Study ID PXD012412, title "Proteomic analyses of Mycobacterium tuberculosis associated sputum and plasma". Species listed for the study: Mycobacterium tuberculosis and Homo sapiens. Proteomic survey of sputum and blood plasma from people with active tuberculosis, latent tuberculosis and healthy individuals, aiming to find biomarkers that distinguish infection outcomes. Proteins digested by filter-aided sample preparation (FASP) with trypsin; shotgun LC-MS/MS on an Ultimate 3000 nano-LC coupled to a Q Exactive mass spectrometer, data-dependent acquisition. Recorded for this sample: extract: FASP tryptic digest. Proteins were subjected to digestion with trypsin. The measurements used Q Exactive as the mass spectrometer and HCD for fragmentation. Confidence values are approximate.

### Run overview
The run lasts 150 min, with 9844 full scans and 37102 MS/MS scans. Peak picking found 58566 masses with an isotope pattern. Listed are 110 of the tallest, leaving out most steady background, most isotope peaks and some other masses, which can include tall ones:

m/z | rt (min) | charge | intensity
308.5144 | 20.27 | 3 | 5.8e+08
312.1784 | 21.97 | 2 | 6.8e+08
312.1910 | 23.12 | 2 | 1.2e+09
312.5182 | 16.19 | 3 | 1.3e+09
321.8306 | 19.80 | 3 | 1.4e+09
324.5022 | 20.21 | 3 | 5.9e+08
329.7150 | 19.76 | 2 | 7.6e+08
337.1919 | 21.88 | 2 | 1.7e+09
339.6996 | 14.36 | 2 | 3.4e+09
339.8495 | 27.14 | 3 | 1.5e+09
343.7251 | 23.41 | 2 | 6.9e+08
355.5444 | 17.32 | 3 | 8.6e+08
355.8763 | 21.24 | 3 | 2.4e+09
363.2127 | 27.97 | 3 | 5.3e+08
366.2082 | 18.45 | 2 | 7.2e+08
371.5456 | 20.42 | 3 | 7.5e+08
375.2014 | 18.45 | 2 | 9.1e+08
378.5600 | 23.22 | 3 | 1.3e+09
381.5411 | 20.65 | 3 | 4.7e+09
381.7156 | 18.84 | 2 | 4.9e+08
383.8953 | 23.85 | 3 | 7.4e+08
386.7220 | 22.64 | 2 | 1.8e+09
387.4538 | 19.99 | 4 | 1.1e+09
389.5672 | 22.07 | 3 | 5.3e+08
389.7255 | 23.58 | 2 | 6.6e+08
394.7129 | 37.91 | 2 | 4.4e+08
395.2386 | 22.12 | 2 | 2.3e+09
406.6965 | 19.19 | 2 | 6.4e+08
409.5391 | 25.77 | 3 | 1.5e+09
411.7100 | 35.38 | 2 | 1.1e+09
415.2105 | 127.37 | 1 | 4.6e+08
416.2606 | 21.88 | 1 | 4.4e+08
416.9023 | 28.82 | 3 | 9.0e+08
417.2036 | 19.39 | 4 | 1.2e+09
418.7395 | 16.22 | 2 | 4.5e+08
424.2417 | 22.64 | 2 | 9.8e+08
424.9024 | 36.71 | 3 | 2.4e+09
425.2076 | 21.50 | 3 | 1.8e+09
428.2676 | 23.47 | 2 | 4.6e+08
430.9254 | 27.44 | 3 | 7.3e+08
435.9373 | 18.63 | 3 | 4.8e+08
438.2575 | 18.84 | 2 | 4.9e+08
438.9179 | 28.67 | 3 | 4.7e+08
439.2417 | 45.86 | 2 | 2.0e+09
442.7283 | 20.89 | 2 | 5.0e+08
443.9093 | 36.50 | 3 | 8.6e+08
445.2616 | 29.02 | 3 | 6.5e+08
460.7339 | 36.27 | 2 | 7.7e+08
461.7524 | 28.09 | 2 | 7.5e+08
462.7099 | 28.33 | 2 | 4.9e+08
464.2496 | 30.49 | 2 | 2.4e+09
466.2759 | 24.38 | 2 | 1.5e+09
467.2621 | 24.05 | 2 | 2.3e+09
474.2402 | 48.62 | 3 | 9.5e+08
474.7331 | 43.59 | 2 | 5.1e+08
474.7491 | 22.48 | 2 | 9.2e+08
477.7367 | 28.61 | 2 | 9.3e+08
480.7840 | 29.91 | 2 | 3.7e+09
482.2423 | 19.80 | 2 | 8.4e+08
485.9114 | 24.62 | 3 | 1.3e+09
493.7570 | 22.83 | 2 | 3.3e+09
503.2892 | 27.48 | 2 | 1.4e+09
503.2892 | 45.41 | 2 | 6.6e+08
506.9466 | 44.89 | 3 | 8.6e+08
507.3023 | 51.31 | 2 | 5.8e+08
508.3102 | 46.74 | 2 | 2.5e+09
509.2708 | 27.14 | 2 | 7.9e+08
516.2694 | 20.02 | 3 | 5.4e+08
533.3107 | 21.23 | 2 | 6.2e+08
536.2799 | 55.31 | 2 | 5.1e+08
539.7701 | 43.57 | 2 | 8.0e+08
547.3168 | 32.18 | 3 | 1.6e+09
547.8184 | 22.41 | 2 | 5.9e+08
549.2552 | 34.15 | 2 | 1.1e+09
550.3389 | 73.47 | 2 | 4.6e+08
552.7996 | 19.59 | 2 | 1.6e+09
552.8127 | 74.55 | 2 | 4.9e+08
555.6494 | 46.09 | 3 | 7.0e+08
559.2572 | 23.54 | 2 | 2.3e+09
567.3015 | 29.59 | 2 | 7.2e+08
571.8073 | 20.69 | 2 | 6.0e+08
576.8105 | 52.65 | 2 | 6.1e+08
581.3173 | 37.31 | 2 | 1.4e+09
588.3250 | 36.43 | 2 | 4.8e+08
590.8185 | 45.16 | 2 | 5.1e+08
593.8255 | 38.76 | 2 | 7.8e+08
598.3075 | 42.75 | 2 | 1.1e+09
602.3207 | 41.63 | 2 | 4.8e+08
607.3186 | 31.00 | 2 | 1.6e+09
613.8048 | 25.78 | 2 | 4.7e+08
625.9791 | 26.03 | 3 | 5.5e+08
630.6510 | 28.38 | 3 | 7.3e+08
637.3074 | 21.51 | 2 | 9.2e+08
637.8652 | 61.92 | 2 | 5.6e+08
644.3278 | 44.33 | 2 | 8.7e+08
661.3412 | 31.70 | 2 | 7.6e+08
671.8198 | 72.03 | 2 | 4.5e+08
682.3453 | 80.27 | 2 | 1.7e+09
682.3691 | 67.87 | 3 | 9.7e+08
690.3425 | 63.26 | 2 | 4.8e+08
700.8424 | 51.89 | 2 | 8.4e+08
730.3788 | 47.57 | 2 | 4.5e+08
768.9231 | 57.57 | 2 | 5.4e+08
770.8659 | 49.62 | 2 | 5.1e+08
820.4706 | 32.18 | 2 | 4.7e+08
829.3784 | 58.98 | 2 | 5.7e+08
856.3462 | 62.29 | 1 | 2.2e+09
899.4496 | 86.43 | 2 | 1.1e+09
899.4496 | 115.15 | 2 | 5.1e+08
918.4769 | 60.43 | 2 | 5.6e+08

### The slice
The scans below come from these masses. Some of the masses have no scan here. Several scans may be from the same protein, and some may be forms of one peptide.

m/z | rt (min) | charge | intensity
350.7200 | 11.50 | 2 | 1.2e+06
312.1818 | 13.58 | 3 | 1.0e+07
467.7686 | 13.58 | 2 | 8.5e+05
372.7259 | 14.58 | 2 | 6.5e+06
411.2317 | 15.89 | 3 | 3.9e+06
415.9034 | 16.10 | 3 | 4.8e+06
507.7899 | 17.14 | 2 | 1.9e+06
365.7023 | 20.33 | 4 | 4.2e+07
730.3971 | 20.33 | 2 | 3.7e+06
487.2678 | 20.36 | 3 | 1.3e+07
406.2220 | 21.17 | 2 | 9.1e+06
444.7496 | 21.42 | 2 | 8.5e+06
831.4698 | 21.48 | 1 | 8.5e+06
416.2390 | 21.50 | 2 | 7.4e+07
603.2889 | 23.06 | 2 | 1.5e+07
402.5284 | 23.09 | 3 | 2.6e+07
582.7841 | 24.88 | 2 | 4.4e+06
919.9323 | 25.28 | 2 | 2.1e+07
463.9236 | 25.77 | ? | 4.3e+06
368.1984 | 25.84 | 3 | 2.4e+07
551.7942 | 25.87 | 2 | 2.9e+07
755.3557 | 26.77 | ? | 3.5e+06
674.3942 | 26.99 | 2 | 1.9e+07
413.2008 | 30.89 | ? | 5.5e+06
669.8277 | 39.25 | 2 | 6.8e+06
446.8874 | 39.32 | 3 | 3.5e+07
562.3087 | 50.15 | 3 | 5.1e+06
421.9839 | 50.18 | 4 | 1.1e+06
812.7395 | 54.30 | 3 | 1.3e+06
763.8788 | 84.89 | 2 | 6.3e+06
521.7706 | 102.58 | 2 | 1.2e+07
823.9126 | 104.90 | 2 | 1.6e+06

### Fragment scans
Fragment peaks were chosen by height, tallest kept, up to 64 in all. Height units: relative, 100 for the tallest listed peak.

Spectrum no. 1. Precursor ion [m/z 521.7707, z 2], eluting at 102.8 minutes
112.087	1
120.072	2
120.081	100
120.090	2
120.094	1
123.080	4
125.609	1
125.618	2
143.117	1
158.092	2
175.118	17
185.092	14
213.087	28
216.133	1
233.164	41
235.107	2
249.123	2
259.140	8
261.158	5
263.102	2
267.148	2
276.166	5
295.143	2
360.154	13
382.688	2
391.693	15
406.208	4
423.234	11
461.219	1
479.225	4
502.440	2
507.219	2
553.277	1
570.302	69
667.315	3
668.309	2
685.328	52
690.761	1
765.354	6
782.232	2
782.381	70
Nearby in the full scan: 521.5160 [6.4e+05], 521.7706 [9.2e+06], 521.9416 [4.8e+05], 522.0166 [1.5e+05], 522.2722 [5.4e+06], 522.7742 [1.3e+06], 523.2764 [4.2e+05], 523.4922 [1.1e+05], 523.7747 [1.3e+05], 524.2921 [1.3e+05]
Peptide call: LFPDFFTR (0.99)
Identified fragments:
| m/z | ion |
|---|---|
| 112.09 | imm(R-NH3) |
| 120.08 | imm(F) |
| 158.09 | y1-NH3 |
| 175.12 | y1 |
| 185.09 | internal-PD-CO |
| 213.09 | internal-PD |
| 233.16 | a2 |
| 235.11 | internal-DF-CO |
| 249.12 | internal-FT |
| 259.14 | y2-NH3 |
| 261.16 | b2 |
| 263.10 | internal-DF |
| 267.15 | internal-FF-CO |
| 276.17 | y2 |
| 295.14 | internal-FF |
| 360.15 | internal-FPD |
| 382.69 | y6-H2O 2+ |
| 391.69 | y6 2+ |
| 406.21 | y3-NH3 |
| 423.23 | y3 |
| 507.22 | internal-FPDF |
| 553.28 | y4-NH3 |
| 570.30 | y4 |
| 667.32 | y5-H2O |
| 685.33 | y5 |
| 765.35 | y6-NH3 |
| 782.38 | y6 |

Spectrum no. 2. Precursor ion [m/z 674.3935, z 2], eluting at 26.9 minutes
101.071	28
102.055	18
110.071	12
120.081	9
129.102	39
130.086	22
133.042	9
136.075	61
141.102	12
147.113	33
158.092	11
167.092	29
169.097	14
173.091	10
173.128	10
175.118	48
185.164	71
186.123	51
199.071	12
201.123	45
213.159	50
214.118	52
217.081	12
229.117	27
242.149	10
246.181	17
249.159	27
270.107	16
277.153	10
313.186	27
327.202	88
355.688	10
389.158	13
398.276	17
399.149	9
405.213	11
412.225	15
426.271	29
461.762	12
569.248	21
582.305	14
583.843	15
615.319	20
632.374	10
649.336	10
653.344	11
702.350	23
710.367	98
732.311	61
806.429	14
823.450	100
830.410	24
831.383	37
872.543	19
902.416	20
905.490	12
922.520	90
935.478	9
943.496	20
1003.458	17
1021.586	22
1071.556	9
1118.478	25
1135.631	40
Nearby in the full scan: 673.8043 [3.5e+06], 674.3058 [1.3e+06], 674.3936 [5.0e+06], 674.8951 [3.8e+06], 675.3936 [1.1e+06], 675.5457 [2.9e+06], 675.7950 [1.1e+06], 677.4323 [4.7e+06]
Peptide call: LVNVVLGAH(+57.02)NVR (0.70) / none of these (0.30)
Identified fragments:
| m/z | ion |
|---|---|
| 110.07 | imm(H) |
| 158.09 | y1-NH3 |
| 175.12 | y1 |
| 185.16 | a2 |
| 186.12 | internal-VN-CO |
| 213.16 | b2 |
| 214.12 | internal-VN |
| 242.15 | internal-LGA |
| 313.19 | internal-VNV |
| 327.20 | b3 |
| 355.69 | y6 2+ |
| 398.28 | a4 |
| 412.23 | y7 2+ |
| 426.27 | b4 |
| 461.76 | y8 2+ |
| 582.31 | y4 |
| 653.34 | y5 |
| 710.37 | y6 |
| 806.43 | y7-NH3 |
| 823.45 | y7 |
| 905.49 | y8-NH3 |
| 922.52 | y8 |
| 1021.59 | y9 |
| 1135.63 | y10 |

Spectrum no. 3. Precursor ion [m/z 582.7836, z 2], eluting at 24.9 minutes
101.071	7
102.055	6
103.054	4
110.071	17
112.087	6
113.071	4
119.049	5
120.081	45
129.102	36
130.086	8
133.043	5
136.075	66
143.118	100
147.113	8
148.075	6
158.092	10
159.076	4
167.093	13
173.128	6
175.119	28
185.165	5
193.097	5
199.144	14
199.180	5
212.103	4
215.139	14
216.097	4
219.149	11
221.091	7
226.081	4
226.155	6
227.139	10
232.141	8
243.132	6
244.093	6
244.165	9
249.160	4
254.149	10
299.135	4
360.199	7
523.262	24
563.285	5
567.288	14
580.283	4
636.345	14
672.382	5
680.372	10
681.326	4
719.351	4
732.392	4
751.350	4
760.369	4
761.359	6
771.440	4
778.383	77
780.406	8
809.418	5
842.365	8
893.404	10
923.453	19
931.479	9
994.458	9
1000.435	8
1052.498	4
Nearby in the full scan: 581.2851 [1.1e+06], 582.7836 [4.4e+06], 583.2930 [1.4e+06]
Peptide call: (+57.02)-LTDPNSAFSR (0.90)
Identified fragments:
| m/z | ion |
|---|---|
| 112.09 | imm(R-NH3) |
| 120.08 | imm(F) |
| 143.12 | a1 |
| 158.09 | y1-NH3 |
| 159.08 | internal-SA |
| 175.12 | y1 |
| 212.10 | internal-PN |
| 244.17 | a2 |
| 254.15 | b2-H2O |
| 299.14 | internal-PNS |
| 567.29 | y5 |
| 681.33 | y6 |
| 760.37 | y7-H2O |
| 761.36 | y7-NH3 |
| 778.38 | y7 |
| 893.40 | y8 |
| 994.46 | y9 |

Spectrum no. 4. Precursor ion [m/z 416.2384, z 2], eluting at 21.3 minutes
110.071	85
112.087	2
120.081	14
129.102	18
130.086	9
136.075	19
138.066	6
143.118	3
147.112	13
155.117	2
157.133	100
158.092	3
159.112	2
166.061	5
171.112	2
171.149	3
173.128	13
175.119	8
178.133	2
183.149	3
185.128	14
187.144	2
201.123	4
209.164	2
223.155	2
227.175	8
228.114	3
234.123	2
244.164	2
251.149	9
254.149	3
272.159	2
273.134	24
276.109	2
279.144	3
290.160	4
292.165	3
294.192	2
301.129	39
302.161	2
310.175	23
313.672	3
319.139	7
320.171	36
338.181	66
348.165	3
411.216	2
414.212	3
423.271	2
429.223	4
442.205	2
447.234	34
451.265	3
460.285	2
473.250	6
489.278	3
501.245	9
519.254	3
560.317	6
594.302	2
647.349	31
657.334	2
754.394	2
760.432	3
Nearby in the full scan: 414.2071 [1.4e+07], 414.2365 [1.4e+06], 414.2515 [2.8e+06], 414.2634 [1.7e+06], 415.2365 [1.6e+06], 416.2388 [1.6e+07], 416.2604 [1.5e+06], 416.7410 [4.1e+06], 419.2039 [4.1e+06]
Peptide call: ALSIHYK (0.99)
Identified fragments:
| m/z | ion |
|---|---|
| 110.07 | imm(H) |
| 129.10 | y1-H2O |
| 130.09 | y1-NH3 |
| 136.08 | imm(Y) |
| 147.11 | y1 |
| 157.13 | a2 |
| 173.13 | internal-LS-CO |
| 185.13 | b2 |
| 201.12 | internal-LS |
| 223.16 | internal-IH-CO |
| 244.16 | a3 |
| 251.15 | internal-IH |
| 254.15 | b3-H2O |
| 272.16 | b3 |
| 273.13 | internal-HY-CO |
| 292.17 | y2-H2O |
| 301.13 | internal-HY |
| 310.18 | y2 |
| 320.17 | internal-SIH-H2O |
| 338.18 | internal-SIH |
| 414.21 | internal-IHY |
| 429.22 | y3-H2O |
| 447.23 | y3 |
| 451.27 | internal-LSIH |
| 501.25 | internal-SIHY |
| 560.32 | y4 |
| 647.35 | y5 |
| 760.43 | y6 |

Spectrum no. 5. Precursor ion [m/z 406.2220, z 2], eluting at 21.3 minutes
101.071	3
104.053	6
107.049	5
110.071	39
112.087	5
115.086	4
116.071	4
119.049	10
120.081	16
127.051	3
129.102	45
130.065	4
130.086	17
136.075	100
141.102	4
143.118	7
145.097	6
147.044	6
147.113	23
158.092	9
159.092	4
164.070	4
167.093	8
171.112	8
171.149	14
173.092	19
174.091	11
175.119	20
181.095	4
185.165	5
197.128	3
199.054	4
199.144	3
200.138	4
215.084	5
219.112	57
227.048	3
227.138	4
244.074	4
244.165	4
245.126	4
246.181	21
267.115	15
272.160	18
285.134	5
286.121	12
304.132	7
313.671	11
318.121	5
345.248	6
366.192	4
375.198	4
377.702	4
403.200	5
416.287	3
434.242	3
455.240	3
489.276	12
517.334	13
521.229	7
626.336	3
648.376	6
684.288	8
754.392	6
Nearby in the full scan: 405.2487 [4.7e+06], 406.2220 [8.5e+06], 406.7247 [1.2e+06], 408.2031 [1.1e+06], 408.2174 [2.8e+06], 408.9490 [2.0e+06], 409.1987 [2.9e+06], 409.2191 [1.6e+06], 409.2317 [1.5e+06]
Peptide call: YMTAVVK (0.99)
Identified fragments:
| m/z | ion |
|---|---|
| 104.05 | imm(M) |
| 129.10 | y1-H2O |
| 130.09 | y1-NH3 |
| 136.08 | imm(Y) |
| 147.11 | y1 |
| 246.18 | y2 |
| 267.12 | a2 |
| 272.16 | internal-TAV |
| 286.12 | internal-MTA-H2O |
| 304.13 | internal-MTA |
| 345.25 | y3 |
| 403.20 | internal-MTAV |
| 416.29 | y4 |
| 517.33 | y5 |
| 648.38 | y6 |

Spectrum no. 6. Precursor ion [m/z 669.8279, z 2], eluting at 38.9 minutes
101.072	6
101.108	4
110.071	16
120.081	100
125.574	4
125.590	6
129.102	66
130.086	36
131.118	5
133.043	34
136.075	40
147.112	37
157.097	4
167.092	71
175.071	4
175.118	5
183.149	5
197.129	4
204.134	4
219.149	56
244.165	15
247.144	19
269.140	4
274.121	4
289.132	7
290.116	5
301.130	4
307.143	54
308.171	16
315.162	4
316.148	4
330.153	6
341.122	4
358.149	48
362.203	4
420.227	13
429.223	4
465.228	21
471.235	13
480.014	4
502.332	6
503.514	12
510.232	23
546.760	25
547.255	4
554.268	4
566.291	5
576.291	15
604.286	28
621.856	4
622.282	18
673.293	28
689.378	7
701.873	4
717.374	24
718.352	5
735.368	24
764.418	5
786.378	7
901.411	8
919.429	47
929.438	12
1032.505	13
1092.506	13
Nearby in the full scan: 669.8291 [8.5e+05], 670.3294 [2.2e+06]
Peptide call: FVYH(+57.02)LSDLC(+57.02)K (0.90)
Identified fragments:
| m/z | ion |
|---|---|
| 101.11 | imm(K) |
| 110.07 | imm(H) |
| 120.08 | imm(F) |
| 129.10 | y1-H2O |
| 130.09 | y1-NH3 |
| 133.04 | imm(C(cam)) |
| 136.08 | imm(Y) |
| 147.11 | y1 |
| 219.15 | a2 |
| 247.14 | b2 |
| 274.12 | internal-LC(+57.02) |
| 289.13 | y2-H2O |
| 290.12 | y2-NH3 |
| 307.14 | y2 |
| 308.17 | internal-H(+57.02)L |
| 316.15 | internal-LSD |
| 330.15 | internal-YH(+57.02)-CO |
| 358.15 | internal-YH(+57.02) |
| 420.23 | y3 |
| 465.23 | y7 2+ |
| 471.24 | internal-YH(+57.02)L |
| 510.23 | internal-H(+57.02)LSD |
| 546.76 | y8 2+ |
| 576.29 | a4 |
| 604.29 | b4 |
| 622.28 | y5 |
| 689.38 | a5 |
| 717.37 | b5 |
| 735.37 | y6 |
| 901.41 | b7-H2O |
| 919.43 | b7 |
| 1032.51 | b8 |
| 1092.51 | y8 |

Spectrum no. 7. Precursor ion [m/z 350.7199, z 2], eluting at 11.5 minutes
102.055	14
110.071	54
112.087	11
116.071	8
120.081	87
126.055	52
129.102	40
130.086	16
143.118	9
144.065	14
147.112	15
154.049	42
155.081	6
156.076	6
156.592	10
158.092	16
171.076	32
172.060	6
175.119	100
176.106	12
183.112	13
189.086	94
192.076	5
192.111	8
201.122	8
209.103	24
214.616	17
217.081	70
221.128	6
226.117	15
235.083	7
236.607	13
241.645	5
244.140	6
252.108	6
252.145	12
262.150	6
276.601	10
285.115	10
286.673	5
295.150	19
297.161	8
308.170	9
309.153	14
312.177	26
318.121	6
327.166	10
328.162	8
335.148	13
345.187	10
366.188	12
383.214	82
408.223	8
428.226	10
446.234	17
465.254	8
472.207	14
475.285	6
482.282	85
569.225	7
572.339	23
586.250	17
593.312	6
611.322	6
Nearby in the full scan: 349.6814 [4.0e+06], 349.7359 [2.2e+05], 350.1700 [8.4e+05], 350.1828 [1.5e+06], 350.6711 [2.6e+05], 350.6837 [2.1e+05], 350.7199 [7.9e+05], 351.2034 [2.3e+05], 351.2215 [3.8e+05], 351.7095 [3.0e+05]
Peptide call: KPGATVK (0.90)
Identified fragments:
| m/z | ion |
|---|---|
| 129.10 | y1-H2O |
| 130.09 | y1-NH3 |
| 147.11 | y1 |
| 201.12 | y4-NH3 2+ |
| 286.67 | y6 2+ |
| 475.29 | y5 |
| 572.34 | y6 |

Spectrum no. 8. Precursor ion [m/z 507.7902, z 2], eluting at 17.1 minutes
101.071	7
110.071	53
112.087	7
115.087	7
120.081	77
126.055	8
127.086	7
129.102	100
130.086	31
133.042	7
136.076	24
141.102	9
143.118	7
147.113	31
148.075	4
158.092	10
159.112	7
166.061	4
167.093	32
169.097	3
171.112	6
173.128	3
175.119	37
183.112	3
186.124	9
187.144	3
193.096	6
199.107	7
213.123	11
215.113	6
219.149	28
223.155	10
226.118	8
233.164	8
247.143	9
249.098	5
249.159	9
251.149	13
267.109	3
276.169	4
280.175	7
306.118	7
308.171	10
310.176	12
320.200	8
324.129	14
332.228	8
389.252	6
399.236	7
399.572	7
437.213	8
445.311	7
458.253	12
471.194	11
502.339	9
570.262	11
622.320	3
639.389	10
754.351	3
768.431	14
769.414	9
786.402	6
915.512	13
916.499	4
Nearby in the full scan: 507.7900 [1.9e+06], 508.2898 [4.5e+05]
Peptide call: VFEH(+57.02)IGKK (0.65) / VFEHIGK(+57.02)K (0.10) / none of these (0.25)
Too few site-determining ions to place the modification firmly.
Identified fragments, assuming the first:
| m/z | ion |
|---|---|
| 110.07 | imm(H) |
| 120.08 | imm(F) |
| 129.10 | y1-H2O |
| 130.09 | y1-NH3 |
| 147.11 | y1 |
| 219.15 | a2 |
| 247.14 | b2 |
| 320.20 | y5 2+ |
| 332.23 | y3 |
| 437.21 | internal-EH(+57.02)I |
| 445.31 | y4 |
| 458.25 | y7 2+ |
| 471.19 | internal-FEH(+57.02) |
| 570.26 | b4 |
| 639.39 | y5 |
| 768.43 | y6 |
| 915.51 | y7 |

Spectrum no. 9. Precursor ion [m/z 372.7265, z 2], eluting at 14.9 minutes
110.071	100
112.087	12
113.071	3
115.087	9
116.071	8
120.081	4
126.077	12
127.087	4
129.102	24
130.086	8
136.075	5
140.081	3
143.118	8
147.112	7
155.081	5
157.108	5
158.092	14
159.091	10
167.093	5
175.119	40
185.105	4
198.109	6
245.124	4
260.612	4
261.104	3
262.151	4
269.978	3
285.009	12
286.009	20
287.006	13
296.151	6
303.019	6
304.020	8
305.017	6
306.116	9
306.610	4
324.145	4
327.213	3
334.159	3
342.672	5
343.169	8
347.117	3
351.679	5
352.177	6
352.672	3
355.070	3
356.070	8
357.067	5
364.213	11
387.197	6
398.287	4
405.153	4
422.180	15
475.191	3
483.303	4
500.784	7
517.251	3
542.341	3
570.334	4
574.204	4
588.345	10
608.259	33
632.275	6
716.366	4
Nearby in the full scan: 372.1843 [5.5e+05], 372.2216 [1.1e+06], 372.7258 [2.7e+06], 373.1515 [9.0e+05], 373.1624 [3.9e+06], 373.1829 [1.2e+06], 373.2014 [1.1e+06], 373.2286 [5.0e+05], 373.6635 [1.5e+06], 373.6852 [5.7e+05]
Peptide call: RGLVGSR (0.85) / none of these (0.15)
Identified fragments:
| m/z | ion |
|---|---|
| 112.09 | imm(R-NH3) |
| 157.11 | y1-H2O |
| 158.09 | y1-NH3 |
| 175.12 | y1 |
| 245.12 | y2-NH3 |
| 262.15 | y2 |
| 327.21 | b3 |
| 364.21 | p-NH3 2+ |
| 483.30 | b5 |
| 542.34 | a6 |
| 570.33 | b6 |
| 588.35 | y6 |

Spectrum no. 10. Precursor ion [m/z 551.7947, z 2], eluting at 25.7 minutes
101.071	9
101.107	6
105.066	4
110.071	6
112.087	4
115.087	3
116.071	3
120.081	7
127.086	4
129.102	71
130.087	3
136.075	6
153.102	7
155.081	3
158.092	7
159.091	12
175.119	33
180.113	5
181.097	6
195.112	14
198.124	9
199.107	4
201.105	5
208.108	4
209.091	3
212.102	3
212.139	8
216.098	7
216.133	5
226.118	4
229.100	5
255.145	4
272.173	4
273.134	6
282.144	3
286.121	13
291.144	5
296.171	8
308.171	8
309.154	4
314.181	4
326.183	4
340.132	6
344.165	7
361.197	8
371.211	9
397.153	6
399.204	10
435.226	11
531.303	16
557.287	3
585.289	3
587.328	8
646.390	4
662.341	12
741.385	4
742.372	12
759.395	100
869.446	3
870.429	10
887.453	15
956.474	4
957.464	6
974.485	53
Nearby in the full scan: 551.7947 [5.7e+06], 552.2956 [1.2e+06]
Peptide call: KSQPMGLWR (0.99)
Identified fragments:
| m/z | ion |
|---|---|
| 101.07 | imm(Q) |
| 101.11 | a1 |
| 112.09 | imm(R-NH3) |
| 158.09 | y1-NH3 |
| 159.09 | imm(W) |
| 175.12 | y1 |
| 198.12 | b2-H2O |
| 199.11 | b2-NH3 |
| 201.11 | internal-PM-CO |
| 216.10 | internal-SQ |
| 216.13 | b2 |
| 226.12 | internal-QP |
| 229.10 | internal-PM |
| 286.12 | internal-PMG |
| 326.18 | b3-H2O |
| 361.20 | y2 |
| 399.20 | internal-PMGL |
| 531.30 | y4 |
| 662.34 | y5 |
| 742.37 | y6-NH3 |
| 759.40 | y6 |
| 870.43 | y7-NH3 |
| 887.45 | y7 |
| 956.47 | y8-H2O |
| 957.46 | y8-NH3 |
| 974.49 | y8 |

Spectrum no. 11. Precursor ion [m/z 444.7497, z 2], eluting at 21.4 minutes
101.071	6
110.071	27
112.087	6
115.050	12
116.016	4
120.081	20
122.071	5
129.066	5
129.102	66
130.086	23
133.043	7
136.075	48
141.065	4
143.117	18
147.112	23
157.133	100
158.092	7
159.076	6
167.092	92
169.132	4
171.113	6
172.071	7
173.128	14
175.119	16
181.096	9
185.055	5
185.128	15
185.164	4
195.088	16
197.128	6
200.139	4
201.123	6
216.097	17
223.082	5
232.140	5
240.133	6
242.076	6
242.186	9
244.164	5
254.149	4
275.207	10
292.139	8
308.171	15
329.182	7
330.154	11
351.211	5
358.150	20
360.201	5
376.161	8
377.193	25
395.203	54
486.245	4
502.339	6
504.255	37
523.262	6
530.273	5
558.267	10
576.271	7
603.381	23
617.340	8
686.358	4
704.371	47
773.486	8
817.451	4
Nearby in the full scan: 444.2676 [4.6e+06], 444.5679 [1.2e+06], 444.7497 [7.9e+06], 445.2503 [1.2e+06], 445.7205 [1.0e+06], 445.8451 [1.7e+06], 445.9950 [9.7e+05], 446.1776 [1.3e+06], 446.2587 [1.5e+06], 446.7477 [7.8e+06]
Against scan 4, this peptide measures about 57.02 Da heavier. Recurring here: scan 4's b2 and y1. Moved by the same mass: that scan's y3 to 504.26, y4 to 617.34, y5 to 704.37, y6 to 817.45.
Peptide call: ALSIH(+57.02)YK (0.75) / none of these (0.25)
Identified fragments:
| m/z | ion |
|---|---|
| 110.07 | imm(H) |
| 129.10 | y1-H2O |
| 130.09 | y1-NH3 |
| 136.08 | imm(Y) |
| 147.11 | y1 |
| 157.13 | a2 |
| 185.13 | b2 |
| 244.16 | a3 |
| 254.15 | b3-H2O |
| 377.19 | internal-SIH(+57.02)-H2O |
| 395.20 | internal-SIH(+57.02) |
| 486.25 | y3-H2O |
| 504.26 | y3 |
| 558.27 | internal-SIH(+57.02)Y |
| 617.34 | y4 |
| 686.36 | y5-H2O |
| 704.37 | y5 |
| 817.45 | y6 |

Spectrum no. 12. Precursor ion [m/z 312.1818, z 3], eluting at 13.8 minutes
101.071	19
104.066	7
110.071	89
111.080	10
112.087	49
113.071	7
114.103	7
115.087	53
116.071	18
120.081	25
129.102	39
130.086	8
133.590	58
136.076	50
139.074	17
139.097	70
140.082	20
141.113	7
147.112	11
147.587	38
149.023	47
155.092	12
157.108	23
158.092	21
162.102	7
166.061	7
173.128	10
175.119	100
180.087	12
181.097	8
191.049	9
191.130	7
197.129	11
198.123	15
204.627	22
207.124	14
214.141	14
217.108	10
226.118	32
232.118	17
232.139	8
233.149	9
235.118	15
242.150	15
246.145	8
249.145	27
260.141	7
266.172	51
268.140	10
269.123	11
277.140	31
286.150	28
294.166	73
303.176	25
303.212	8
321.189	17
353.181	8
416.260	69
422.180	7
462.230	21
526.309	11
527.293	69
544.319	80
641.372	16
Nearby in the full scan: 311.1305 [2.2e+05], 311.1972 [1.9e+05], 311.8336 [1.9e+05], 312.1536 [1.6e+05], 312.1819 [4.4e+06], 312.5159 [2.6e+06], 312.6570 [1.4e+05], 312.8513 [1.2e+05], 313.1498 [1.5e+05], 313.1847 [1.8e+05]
Peptide call: RHPQLQR (0.99)
Identified fragments:
| m/z | ion |
|---|---|
| 101.07 | imm(Q) |
| 110.07 | imm(H) |
| 112.09 | imm(R-NH3) |
| 139.07 | b2-NH3 2+ |
| 147.59 | b2 2+ |
| 157.11 | y1-H2O |
| 158.09 | y1-NH3 |
| 175.12 | y1 |
| 198.12 | internal-PQ-CO |
| 207.12 | internal-HP-CO |
| 226.12 | internal-PQ |
| 235.12 | internal-HP |
| 242.15 | internal-QL |
| 260.14 | b4 2+ |
| 266.17 | a2 |
| 277.14 | b2-NH3 |
| 286.15 | y2-NH3 |
| 294.17 | b2 |
| 303.18 | y2 |
| 321.19 | y5 2+ |
| 416.26 | y3 |
| 526.31 | y4-H2O |
| 527.29 | y4-NH3 |
| 544.32 | y4 |
| 641.37 | y5 |

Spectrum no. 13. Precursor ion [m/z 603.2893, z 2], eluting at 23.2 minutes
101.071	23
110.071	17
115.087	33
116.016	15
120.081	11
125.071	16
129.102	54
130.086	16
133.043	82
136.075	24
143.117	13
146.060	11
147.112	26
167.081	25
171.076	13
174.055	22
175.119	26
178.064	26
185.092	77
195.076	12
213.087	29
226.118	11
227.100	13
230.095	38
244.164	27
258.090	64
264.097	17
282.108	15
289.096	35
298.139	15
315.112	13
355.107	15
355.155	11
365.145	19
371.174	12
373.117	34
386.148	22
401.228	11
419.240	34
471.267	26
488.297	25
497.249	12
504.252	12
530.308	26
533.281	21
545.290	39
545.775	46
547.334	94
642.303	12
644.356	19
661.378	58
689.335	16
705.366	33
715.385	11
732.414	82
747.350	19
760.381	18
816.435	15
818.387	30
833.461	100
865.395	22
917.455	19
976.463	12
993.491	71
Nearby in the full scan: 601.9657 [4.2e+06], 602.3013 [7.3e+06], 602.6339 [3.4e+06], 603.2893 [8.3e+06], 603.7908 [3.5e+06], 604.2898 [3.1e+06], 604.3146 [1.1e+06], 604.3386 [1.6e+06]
Peptide call: DPC(+57.02)TANPFRK (0.99)
Identified fragments:
| m/z | ion |
|---|---|
| 120.08 | imm(F) |
| 129.10 | y1-H2O |
| 130.09 | y1-NH3 |
| 133.04 | imm(C(cam)) |
| 147.11 | y1 |
| 185.09 | a2 |
| 195.08 | b2-H2O |
| 213.09 | b2 |
| 230.10 | internal-PC(+57.02)-CO |
| 258.09 | internal-PC(+57.02) |
| 355.11 | b3-H2O |
| 373.12 | b3 |
| 401.23 | internal-PFR |
| 497.25 | y8 2+ |
| 530.31 | y4-NH3 |
| 545.78 | y9 2+ |
| 547.33 | y4 |
| 644.36 | y5-NH3 |
| 661.38 | y5 |
| 715.39 | y6-NH3 |
| 732.41 | y6 |
| 816.44 | y7-NH3 |
| 833.46 | y7 |
| 976.46 | y8-NH3 |
| 993.49 | y8 |

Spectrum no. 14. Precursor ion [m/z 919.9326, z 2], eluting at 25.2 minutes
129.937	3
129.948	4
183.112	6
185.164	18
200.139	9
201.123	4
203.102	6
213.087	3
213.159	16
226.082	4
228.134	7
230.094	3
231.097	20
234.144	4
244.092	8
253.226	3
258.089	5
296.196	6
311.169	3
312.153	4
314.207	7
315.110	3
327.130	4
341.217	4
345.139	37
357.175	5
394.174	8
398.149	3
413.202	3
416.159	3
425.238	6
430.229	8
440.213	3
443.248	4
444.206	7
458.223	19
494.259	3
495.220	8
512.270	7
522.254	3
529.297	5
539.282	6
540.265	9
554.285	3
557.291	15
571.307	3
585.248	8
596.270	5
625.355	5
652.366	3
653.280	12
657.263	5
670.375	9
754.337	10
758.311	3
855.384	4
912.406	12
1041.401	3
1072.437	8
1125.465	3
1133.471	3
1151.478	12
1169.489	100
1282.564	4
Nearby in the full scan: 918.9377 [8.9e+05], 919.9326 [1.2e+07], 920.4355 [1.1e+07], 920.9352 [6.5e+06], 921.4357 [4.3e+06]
Peptide call: IVTENIPC(+57.02)GTTGTTC(+57.02)SK (0.99)
Identified fragments:
| m/z | ion |
|---|---|
| 183.11 | internal-VT-H2O |
| 185.16 | a2 |
| 200.14 | internal-NI-CO |
| 201.12 | internal-VT |
| 203.10 | internal-TT |
| 213.09 | internal-TE-H2O |
| 213.16 | b2 |
| 226.08 | internal-EN-H2O |
| 228.13 | internal-NI |
| 230.09 | internal-PC(+57.02)-CO |
| 231.10 | internal-TE |
| 234.14 | y2 |
| 244.09 | internal-EN |
| 258.09 | internal-PC(+57.02) |
| 296.20 | b3-H2O |
| 314.21 | b3 |
| 315.11 | internal-PC(+57.02)G |
| 327.13 | internal-TEN-H2O |
| 345.14 | internal-TEN |
| 357.18 | internal-ENI |
| 394.17 | y3 |
| 416.16 | internal-PC(+57.02)GT |
| 425.24 | b4-H2O |
| 443.25 | b4 |
| 444.21 | internal-VTEN |
| 458.22 | internal-TENI |
| 495.22 | y4 |
| 529.30 | a5 |
| 539.28 | b5-H2O |
| 540.27 | b5-NH3 |
| 557.29 | b5 |
| 585.25 | y11 2+ |
| 596.27 | y5 |
| 652.37 | b6-H2O |
| 670.38 | b6 |
| 754.34 | y7 |
| 855.38 | y8 |
| 912.41 | y9 |
| 1072.44 | y10 |
| 1151.48 | y11-H2O |
| 1169.49 | y11 |
| 1282.56 | y12 |

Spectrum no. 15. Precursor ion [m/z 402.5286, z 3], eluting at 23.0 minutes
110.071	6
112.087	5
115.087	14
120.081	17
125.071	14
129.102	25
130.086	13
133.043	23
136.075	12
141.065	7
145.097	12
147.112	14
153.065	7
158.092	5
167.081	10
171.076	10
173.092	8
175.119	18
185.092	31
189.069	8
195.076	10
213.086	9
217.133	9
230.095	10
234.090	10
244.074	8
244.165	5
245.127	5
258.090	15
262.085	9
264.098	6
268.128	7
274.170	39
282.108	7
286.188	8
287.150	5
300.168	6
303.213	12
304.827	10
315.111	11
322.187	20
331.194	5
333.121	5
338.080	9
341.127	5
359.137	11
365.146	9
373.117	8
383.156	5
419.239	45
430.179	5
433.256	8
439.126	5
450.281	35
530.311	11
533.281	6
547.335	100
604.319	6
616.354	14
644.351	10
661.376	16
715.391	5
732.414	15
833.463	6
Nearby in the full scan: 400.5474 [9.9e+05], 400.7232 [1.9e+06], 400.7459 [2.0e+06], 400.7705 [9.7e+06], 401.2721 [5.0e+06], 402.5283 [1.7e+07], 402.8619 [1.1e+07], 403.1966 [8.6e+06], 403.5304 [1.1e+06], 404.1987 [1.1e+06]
Same neutral mass as scan 13, at another charge and at about the same time. Recurring here: scan 13's b2, b3, y1, y4, y5, y6 and y7.
Peptide call: DPC(+57.02)TANPFRK (0.99)
Identified fragments:
| m/z | ion |
|---|---|
| 112.09 | imm(R-NH3) |
| 120.08 | imm(F) |
| 129.10 | y1-H2O |
| 130.09 | y1-NH3 |
| 133.04 | imm(C(cam)) |
| 145.10 | internal-TA-CO |
| 147.11 | y1 |
| 173.09 | internal-TA |
| 185.09 | a2 |
| 195.08 | b2-H2O |
| 213.09 | b2 |
| 217.13 | y3-NH3 2+ |
| 230.10 | internal-PC(+57.02)-CO |
| 234.09 | internal-C(+57.02)T-CO |
| 244.07 | internal-C(+57.02)T-H2O |
| 245.13 | internal-PF |
| 258.09 | internal-PC(+57.02) |
| 262.09 | internal-C(+57.02)T |
| 274.17 | y4 2+ |
| 286.19 | y2-NH3 |
| 303.21 | y2 |
| 315.11 | internal-C(+57.02)TA-H2O |
| 331.19 | y5 2+ |
| 333.12 | internal-C(+57.02)TA |
| 341.13 | internal-PC(+57.02)T-H2O |
| 359.14 | internal-PC(+57.02)T |
| 373.12 | b3 |
| 433.26 | y3-NH3 |
| 450.28 | y3 |
| 530.31 | y4-NH3 |
| 547.34 | y4 |
| 644.35 | y5-NH3 |
| 661.38 | y5 |
| 715.39 | y6-NH3 |
| 732.41 | y6 |
| 833.46 | y7 |

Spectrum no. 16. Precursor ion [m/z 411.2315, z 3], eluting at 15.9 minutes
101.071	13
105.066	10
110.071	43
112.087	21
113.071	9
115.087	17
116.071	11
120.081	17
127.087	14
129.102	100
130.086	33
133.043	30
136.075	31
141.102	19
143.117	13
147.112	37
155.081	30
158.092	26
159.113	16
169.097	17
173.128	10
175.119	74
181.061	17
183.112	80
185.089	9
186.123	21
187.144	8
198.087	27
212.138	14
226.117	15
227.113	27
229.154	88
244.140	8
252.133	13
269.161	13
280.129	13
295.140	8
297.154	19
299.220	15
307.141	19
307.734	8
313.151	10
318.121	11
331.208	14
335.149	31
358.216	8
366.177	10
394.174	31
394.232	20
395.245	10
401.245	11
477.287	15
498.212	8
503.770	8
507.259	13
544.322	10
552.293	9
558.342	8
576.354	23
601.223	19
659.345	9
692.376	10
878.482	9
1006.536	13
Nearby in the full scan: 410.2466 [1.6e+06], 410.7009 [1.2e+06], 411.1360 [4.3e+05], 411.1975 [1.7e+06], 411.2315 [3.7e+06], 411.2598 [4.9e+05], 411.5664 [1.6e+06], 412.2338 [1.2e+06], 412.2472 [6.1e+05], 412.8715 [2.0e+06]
Peptide call: KPGATVK(+43.01)ISC(+57.02)K (0.35) / none of these (0.65)
Identified fragments:
| m/z | ion |
|---|---|
| 129.10 | y1-H2O |
| 130.09 | y1-NH3 |
| 133.04 | imm(C(cam)) |
| 147.11 | y1 |
| 169.10 | b4-NH3 2+ |
| 307.14 | y2 |
| 394.17 | y3 |
| 503.77 | y9 2+ |
| 507.26 | y4 |
| 552.29 | y10 2+ |
| 878.48 | y7 |
| 1006.54 | y9 |

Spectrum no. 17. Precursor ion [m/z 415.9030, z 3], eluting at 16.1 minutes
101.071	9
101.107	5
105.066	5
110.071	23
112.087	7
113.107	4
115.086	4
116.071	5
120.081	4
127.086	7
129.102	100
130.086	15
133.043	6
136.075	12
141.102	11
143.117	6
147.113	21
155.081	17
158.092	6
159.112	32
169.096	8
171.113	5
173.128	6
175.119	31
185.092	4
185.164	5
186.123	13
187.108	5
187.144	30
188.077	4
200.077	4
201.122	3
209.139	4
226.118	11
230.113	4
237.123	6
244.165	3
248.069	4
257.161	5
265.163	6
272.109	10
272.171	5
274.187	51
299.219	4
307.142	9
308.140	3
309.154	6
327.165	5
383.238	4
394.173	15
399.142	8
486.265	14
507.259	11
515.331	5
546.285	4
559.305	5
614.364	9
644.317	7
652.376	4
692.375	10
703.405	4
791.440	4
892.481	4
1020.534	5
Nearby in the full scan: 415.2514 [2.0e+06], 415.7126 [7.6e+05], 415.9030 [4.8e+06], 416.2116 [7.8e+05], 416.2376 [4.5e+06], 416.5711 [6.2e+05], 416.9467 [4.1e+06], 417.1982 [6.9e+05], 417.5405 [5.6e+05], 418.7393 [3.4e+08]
Relative to scan 7, this peptide measures about 545.26 Da heavier. Shared peaks include that scan's y1. Moved by the same mass, divided by the ion's charge: that scan's y5 to 1020.53 (y9 here), y6 2+ to 559.31 (y10 2+ here).
Peptide call: KPGATVK(+57.02)ISC(+57.02)K (0.90)
Identified fragments:
| m/z | ion |
|---|---|
| 101.11 | a1 |
| 105.07 | b2-NH3 2+ |
| 129.10 | y1-H2O |
| 130.09 | y1-NH3 |
| 133.04 | imm(C(cam)) |
| 147.11 | y1 |
| 169.10 | b4-NH3 2+ |
| 265.16 | b3-H2O |
| 307.14 | y2 |
| 394.17 | y3 |
| 507.26 | y4 |
| 559.31 | y10 2+ |
| 692.38 | y5 |
| 791.44 | y6 |
| 892.48 | y7 |
| 1020.53 | y9 |

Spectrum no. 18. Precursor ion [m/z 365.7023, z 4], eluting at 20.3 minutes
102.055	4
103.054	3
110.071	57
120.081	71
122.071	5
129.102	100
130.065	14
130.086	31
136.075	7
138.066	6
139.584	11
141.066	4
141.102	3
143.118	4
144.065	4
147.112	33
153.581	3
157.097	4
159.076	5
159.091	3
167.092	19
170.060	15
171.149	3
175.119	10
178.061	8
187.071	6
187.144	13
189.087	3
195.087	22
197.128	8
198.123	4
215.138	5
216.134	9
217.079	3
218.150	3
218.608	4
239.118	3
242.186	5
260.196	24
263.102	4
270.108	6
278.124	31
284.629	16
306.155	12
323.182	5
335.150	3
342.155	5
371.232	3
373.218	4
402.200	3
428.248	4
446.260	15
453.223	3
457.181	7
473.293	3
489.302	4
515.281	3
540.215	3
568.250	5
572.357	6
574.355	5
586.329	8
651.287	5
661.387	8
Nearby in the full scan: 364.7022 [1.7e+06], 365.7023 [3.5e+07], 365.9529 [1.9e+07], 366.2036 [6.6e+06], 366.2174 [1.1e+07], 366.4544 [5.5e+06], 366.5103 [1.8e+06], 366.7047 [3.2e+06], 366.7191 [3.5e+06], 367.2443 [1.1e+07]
Peptide call: KGHFDTLSKGELK (0.99)
Identified fragments:
| m/z | ion |
|---|---|
| 102.06 | imm(E) |
| 110.07 | imm(H) |
| 120.08 | imm(F) |
| 129.10 | y1-H2O |
| 130.09 | y1-NH3 |
| 147.11 | y1 |
| 153.58 | b3-NH3 2+ |
| 159.08 | internal-GE-CO |
| 167.09 | internal-GH-CO |
| 187.07 | internal-GE |
| 187.14 | internal-TL-CO |
| 189.09 | internal-DT-CO |
| 195.09 | internal-GH |
| 197.13 | internal-TL-H2O |
| 198.12 | internal-SK-H2O |
| 215.14 | internal-TL |
| 216.13 | internal-SK |
| 217.08 | internal-DT |
| 242.19 | y2-H2O |
| 260.20 | y2 |
| 263.10 | internal-FD |
| 284.63 | b5-NH3 2+ |
| 306.16 | b3-NH3 |
| 323.18 | b3 |
| 335.15 | b6-NH3 2+ |
| 342.16 | internal-GHF |
| 371.23 | y3-H2O |
| 402.20 | internal-SKGE |
| 428.25 | y4-H2O |
| 446.26 | y4 |
| 453.22 | b4-NH3 |
| 457.18 | internal-GHFD |
| 568.25 | b5-NH3 |
| 574.36 | y5 |
| 661.39 | y6 |

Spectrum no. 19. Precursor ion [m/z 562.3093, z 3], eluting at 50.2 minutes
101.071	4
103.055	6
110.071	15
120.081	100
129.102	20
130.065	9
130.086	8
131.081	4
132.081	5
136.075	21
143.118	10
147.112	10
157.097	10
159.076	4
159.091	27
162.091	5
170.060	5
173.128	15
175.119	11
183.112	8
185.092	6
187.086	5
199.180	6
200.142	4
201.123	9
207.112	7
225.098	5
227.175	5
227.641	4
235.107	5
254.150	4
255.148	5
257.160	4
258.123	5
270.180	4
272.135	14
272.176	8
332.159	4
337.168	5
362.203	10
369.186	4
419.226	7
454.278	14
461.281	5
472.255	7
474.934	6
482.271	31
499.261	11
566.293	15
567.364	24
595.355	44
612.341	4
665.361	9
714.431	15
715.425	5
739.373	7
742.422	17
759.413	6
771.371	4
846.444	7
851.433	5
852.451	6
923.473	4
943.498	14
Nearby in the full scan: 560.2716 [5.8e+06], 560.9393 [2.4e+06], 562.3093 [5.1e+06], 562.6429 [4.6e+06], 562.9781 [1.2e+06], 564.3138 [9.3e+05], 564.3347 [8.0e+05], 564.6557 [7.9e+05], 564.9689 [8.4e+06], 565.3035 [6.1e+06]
Peptide call: RDPILFPSFIHSQK (0.99)
Identified fragments:
| m/z | ion |
|---|---|
| 101.07 | imm(Q) |
| 110.07 | imm(H) |
| 120.08 | imm(F) |
| 129.10 | y1-H2O |
| 130.09 | y1-NH3 |
| 147.11 | y1 |
| 157.10 | internal-PS-CO |
| 185.09 | internal-PS |
| 199.18 | internal-IL-CO |
| 207.11 | internal-SF-CO |
| 225.10 | internal-HS |
| 227.18 | internal-IL |
| 235.11 | internal-SF |
| 257.16 | y2-H2O |
| 272.14 | b2 |
| 332.16 | internal-FPS |
| 362.20 | y3 |
| 369.19 | b3 |
| 454.28 | a4 |
| 472.26 | y8 2+ |
| 482.27 | b4 |
| 499.26 | y4 |
| 567.36 | a5 |
| 595.36 | b5 |
| 612.34 | y5 |
| 714.43 | a6 |
| 742.42 | b6 |
| 759.41 | y6 |
| 846.44 | y7 |
| 943.50 | y8 |

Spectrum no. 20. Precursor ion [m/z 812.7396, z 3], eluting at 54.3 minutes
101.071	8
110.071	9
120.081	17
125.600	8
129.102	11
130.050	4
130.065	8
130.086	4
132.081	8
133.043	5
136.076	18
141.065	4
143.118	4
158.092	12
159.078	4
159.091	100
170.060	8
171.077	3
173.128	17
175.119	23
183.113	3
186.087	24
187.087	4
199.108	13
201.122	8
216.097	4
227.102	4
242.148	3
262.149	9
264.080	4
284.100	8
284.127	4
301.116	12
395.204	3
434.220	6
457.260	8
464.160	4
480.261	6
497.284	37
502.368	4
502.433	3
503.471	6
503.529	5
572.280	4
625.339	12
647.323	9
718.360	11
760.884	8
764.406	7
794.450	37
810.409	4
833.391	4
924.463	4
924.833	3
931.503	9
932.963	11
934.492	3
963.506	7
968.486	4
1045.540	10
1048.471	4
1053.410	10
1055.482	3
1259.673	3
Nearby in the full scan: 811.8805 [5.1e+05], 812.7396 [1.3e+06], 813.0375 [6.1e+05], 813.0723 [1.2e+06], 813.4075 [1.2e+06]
Peptide call: SLWNAGTSVTC(+57.02)TLNHPSLPPQR (0.99)
Identified fragments:
| m/z | ion |
|---|---|
| 101.07 | imm(Q) |
| 110.07 | imm(H) |
| 133.04 | imm(C(cam)) |
| 158.09 | y1-NH3 |
| 159.09 | imm(W) |
| 173.13 | a2 |
| 175.12 | y1 |
| 183.11 | b2-H2O |
| 186.09 | internal-NA |
| 201.12 | b2 |
| 457.26 | y8-H2O 2+ |
| 480.26 | y4-NH3 |
| 497.28 | y4 |
| 572.28 | b5 |
| 760.88 | y13 2+ |
| 794.45 | y7 |
| 810.41 | y14 2+ |
| 924.46 | y17-NH3 2+ |
| 931.50 | y8 |
| 932.96 | y17 2+ |
| 968.49 | y18 2+ |
| 1045.54 | y9 |
| 1259.67 | y11 |

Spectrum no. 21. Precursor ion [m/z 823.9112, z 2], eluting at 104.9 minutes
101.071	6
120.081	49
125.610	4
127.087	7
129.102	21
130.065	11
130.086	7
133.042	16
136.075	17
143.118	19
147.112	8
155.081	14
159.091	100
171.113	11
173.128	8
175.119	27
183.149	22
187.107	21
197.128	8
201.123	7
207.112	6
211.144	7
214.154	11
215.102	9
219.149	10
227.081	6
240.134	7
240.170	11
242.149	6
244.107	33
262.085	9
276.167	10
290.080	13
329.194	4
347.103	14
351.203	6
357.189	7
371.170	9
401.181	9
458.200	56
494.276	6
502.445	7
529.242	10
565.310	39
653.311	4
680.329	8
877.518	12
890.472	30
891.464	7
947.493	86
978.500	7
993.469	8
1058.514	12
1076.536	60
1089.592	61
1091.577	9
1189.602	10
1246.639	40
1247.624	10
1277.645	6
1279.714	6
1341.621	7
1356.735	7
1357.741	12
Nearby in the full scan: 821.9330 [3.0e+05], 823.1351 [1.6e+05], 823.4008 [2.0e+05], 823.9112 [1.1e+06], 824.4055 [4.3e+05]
Peptide call: DVWGIEGPIDAAFTR (0.99)
Identified fragments:
| m/z | ion |
|---|---|
| 120.08 | imm(F) |
| 127.09 | internal-GP-CO |
| 143.12 | internal-GI-CO |
| 155.08 | internal-GP |
| 159.09 | imm(W) |
| 171.11 | internal-GI |
| 175.12 | y1 |
| 183.15 | internal-PI-CO |
| 187.11 | a2 |
| 211.14 | internal-PI |
| 215.10 | b2 |
| 244.11 | internal-WG |
| 276.17 | y2 |
| 357.19 | internal-WGI |
| 401.18 | b3 |
| 458.20 | b4 |
| 494.28 | y4 |
| 565.31 | y5 |
| 680.33 | y6 |
| 890.47 | y8 |
| 947.49 | y9 |
| 1076.54 | y10 |
| 1246.64 | y12 |

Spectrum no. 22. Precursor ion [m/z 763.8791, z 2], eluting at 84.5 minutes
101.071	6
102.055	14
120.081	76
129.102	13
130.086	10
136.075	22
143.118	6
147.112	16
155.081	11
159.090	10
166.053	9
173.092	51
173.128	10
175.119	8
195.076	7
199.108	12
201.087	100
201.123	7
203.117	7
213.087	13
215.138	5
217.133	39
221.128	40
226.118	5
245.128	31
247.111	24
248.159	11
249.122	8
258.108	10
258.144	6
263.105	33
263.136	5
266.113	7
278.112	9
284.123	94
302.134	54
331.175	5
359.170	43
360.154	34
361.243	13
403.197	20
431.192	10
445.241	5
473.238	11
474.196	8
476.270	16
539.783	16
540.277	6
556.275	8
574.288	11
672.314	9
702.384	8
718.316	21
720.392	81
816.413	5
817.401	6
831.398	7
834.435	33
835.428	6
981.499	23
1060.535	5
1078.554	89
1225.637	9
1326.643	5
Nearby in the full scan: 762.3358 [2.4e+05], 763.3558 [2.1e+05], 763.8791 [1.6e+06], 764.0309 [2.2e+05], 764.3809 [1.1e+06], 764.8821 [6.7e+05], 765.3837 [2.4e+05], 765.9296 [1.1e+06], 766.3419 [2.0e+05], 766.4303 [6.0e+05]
Peptide call: AETFPFNPFDLTK (0.99)
Identified fragments:
| m/z | ion |
|---|---|
| 102.06 | imm(E) |
| 120.08 | imm(F) |
| 129.10 | y1-H2O |
| 130.09 | y1-NH3 |
| 147.11 | y1 |
| 173.09 | a2 |
| 201.09 | b2 |
| 215.14 | internal-LT |
| 217.13 | internal-FP-CO |
| 221.13 | internal-TF-CO |
| 245.13 | internal-FP |
| 248.16 | y2 |
| 249.12 | internal-TF |
| 284.12 | b3-H2O |
| 302.13 | b3 |
| 359.17 | internal-PFN |
| 360.15 | internal-PFD |
| 361.24 | y3 |
| 431.19 | b4-H2O |
| 473.24 | internal-PFDL |
| 474.20 | internal-NPFD |
| 476.27 | y4 |
| 539.78 | y9 2+ |
| 574.29 | internal-PFDLT |
| 702.38 | y6-H2O |
| 718.32 | internal-PFNPFD |
| 720.39 | y6 |
| 816.41 | y7-H2O |
| 817.40 | y7-NH3 |
| 834.44 | y7 |
| 981.50 | y8 |
| 1060.54 | y9-H2O |
| 1078.55 | y9 |
| 1225.64 | y10 |

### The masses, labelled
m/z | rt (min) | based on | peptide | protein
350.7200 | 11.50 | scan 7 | KPGATVK | IGHV1-69-2
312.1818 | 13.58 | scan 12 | RHPQLQR | MMP8
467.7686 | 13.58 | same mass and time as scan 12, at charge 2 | RHPQLQR | MMP8
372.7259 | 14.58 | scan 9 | RGLVGSR | MUC5B
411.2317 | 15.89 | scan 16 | KPGATVK(+43.01)ISC(+57.02)K (only a guess) | IGHV1-69-2, if the peptide is right
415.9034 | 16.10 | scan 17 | KPGATVK(+57.02)ISC(+57.02)K | IGHV1-69-2
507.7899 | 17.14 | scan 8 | VFEH(+57.02)IGKK (uncertain) | CAT, if the peptide is right
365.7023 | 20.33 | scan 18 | KGHFDTLSKGELK | S100A12
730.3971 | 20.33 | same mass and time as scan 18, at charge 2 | KGHFDTLSKGELK | S100A12
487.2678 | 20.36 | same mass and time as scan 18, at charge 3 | KGHFDTLSKGELK | S100A12
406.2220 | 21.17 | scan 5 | YMTAVVK | CYBA
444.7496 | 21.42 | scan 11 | ALSIH(+57.02)YK (uncertain) | MUC5B, if the peptide is right
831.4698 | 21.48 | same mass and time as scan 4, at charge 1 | ALSIHYK | MUC5B
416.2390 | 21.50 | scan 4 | ALSIHYK | MUC5B
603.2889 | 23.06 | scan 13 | DPC(+57.02)TANPFRK | MUC5B (or a close relative)
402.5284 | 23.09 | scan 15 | DPC(+57.02)TANPFRK | MUC5B (or a close relative)
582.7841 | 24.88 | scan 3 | (+57.02)-LTDPNSAFSR | MUC5B
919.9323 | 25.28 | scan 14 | IVTENIPC(+57.02)GTTGTTC(+57.02)SK | MUC5B
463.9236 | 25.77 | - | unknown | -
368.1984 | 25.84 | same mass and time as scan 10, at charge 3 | KSQPMGLWR | AZGP1
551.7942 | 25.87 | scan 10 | KSQPMGLWR | AZGP1
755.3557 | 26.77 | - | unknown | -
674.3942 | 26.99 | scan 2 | LVNVVLGAH(+57.02)NVR (uncertain) | PRTN3, if the peptide is right
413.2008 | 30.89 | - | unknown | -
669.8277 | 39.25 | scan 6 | FVYH(+57.02)LSDLC(+57.02)K | JCHAIN
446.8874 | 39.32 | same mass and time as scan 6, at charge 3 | FVYH(+57.02)LSDLC(+57.02)K | JCHAIN
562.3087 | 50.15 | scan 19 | RDPILFPSFIHSQK | CAT
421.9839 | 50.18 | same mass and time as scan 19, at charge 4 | RDPILFPSFIHSQK | CAT
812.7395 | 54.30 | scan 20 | SLWNAGTSVTC(+57.02)TLNHPSLPPQR | Immunoglobulin delta heavy chain (P0DOX3) (or a close relative)
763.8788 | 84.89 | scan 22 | AETFPFNPFDLTK | CAT
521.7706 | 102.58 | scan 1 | LFPDFFTR | PRTN3
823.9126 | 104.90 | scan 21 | DVWGIEGPIDAAFTR | VTN

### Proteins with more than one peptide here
- Scans 3, 4, 9, 13, 14 and 15: 5 peptides of Mucin-5B (MUC5B, Q9HC84). These scans cover residues 120-126, 625-634, 937-953, 1069-1078 and 5135-5141 of its 5762 residues. 1 of the peptides could also come from a close relative. Scan 11 may belong here too.
- Scans 7 and 17: 2 peptides of Immunoglobulin heavy variable 1-69-2 (IGHV1-69-2, A0A0G2JMI3). These scans cover residues 32-42 of its 117 residues. Scan 16 may belong here too.
- Scans 19 and 22: 2 peptides of Catalase (CAT, P04040). These scans cover residues 156-169 and 289-301 of its 527 residues. Scan 8 may belong here too.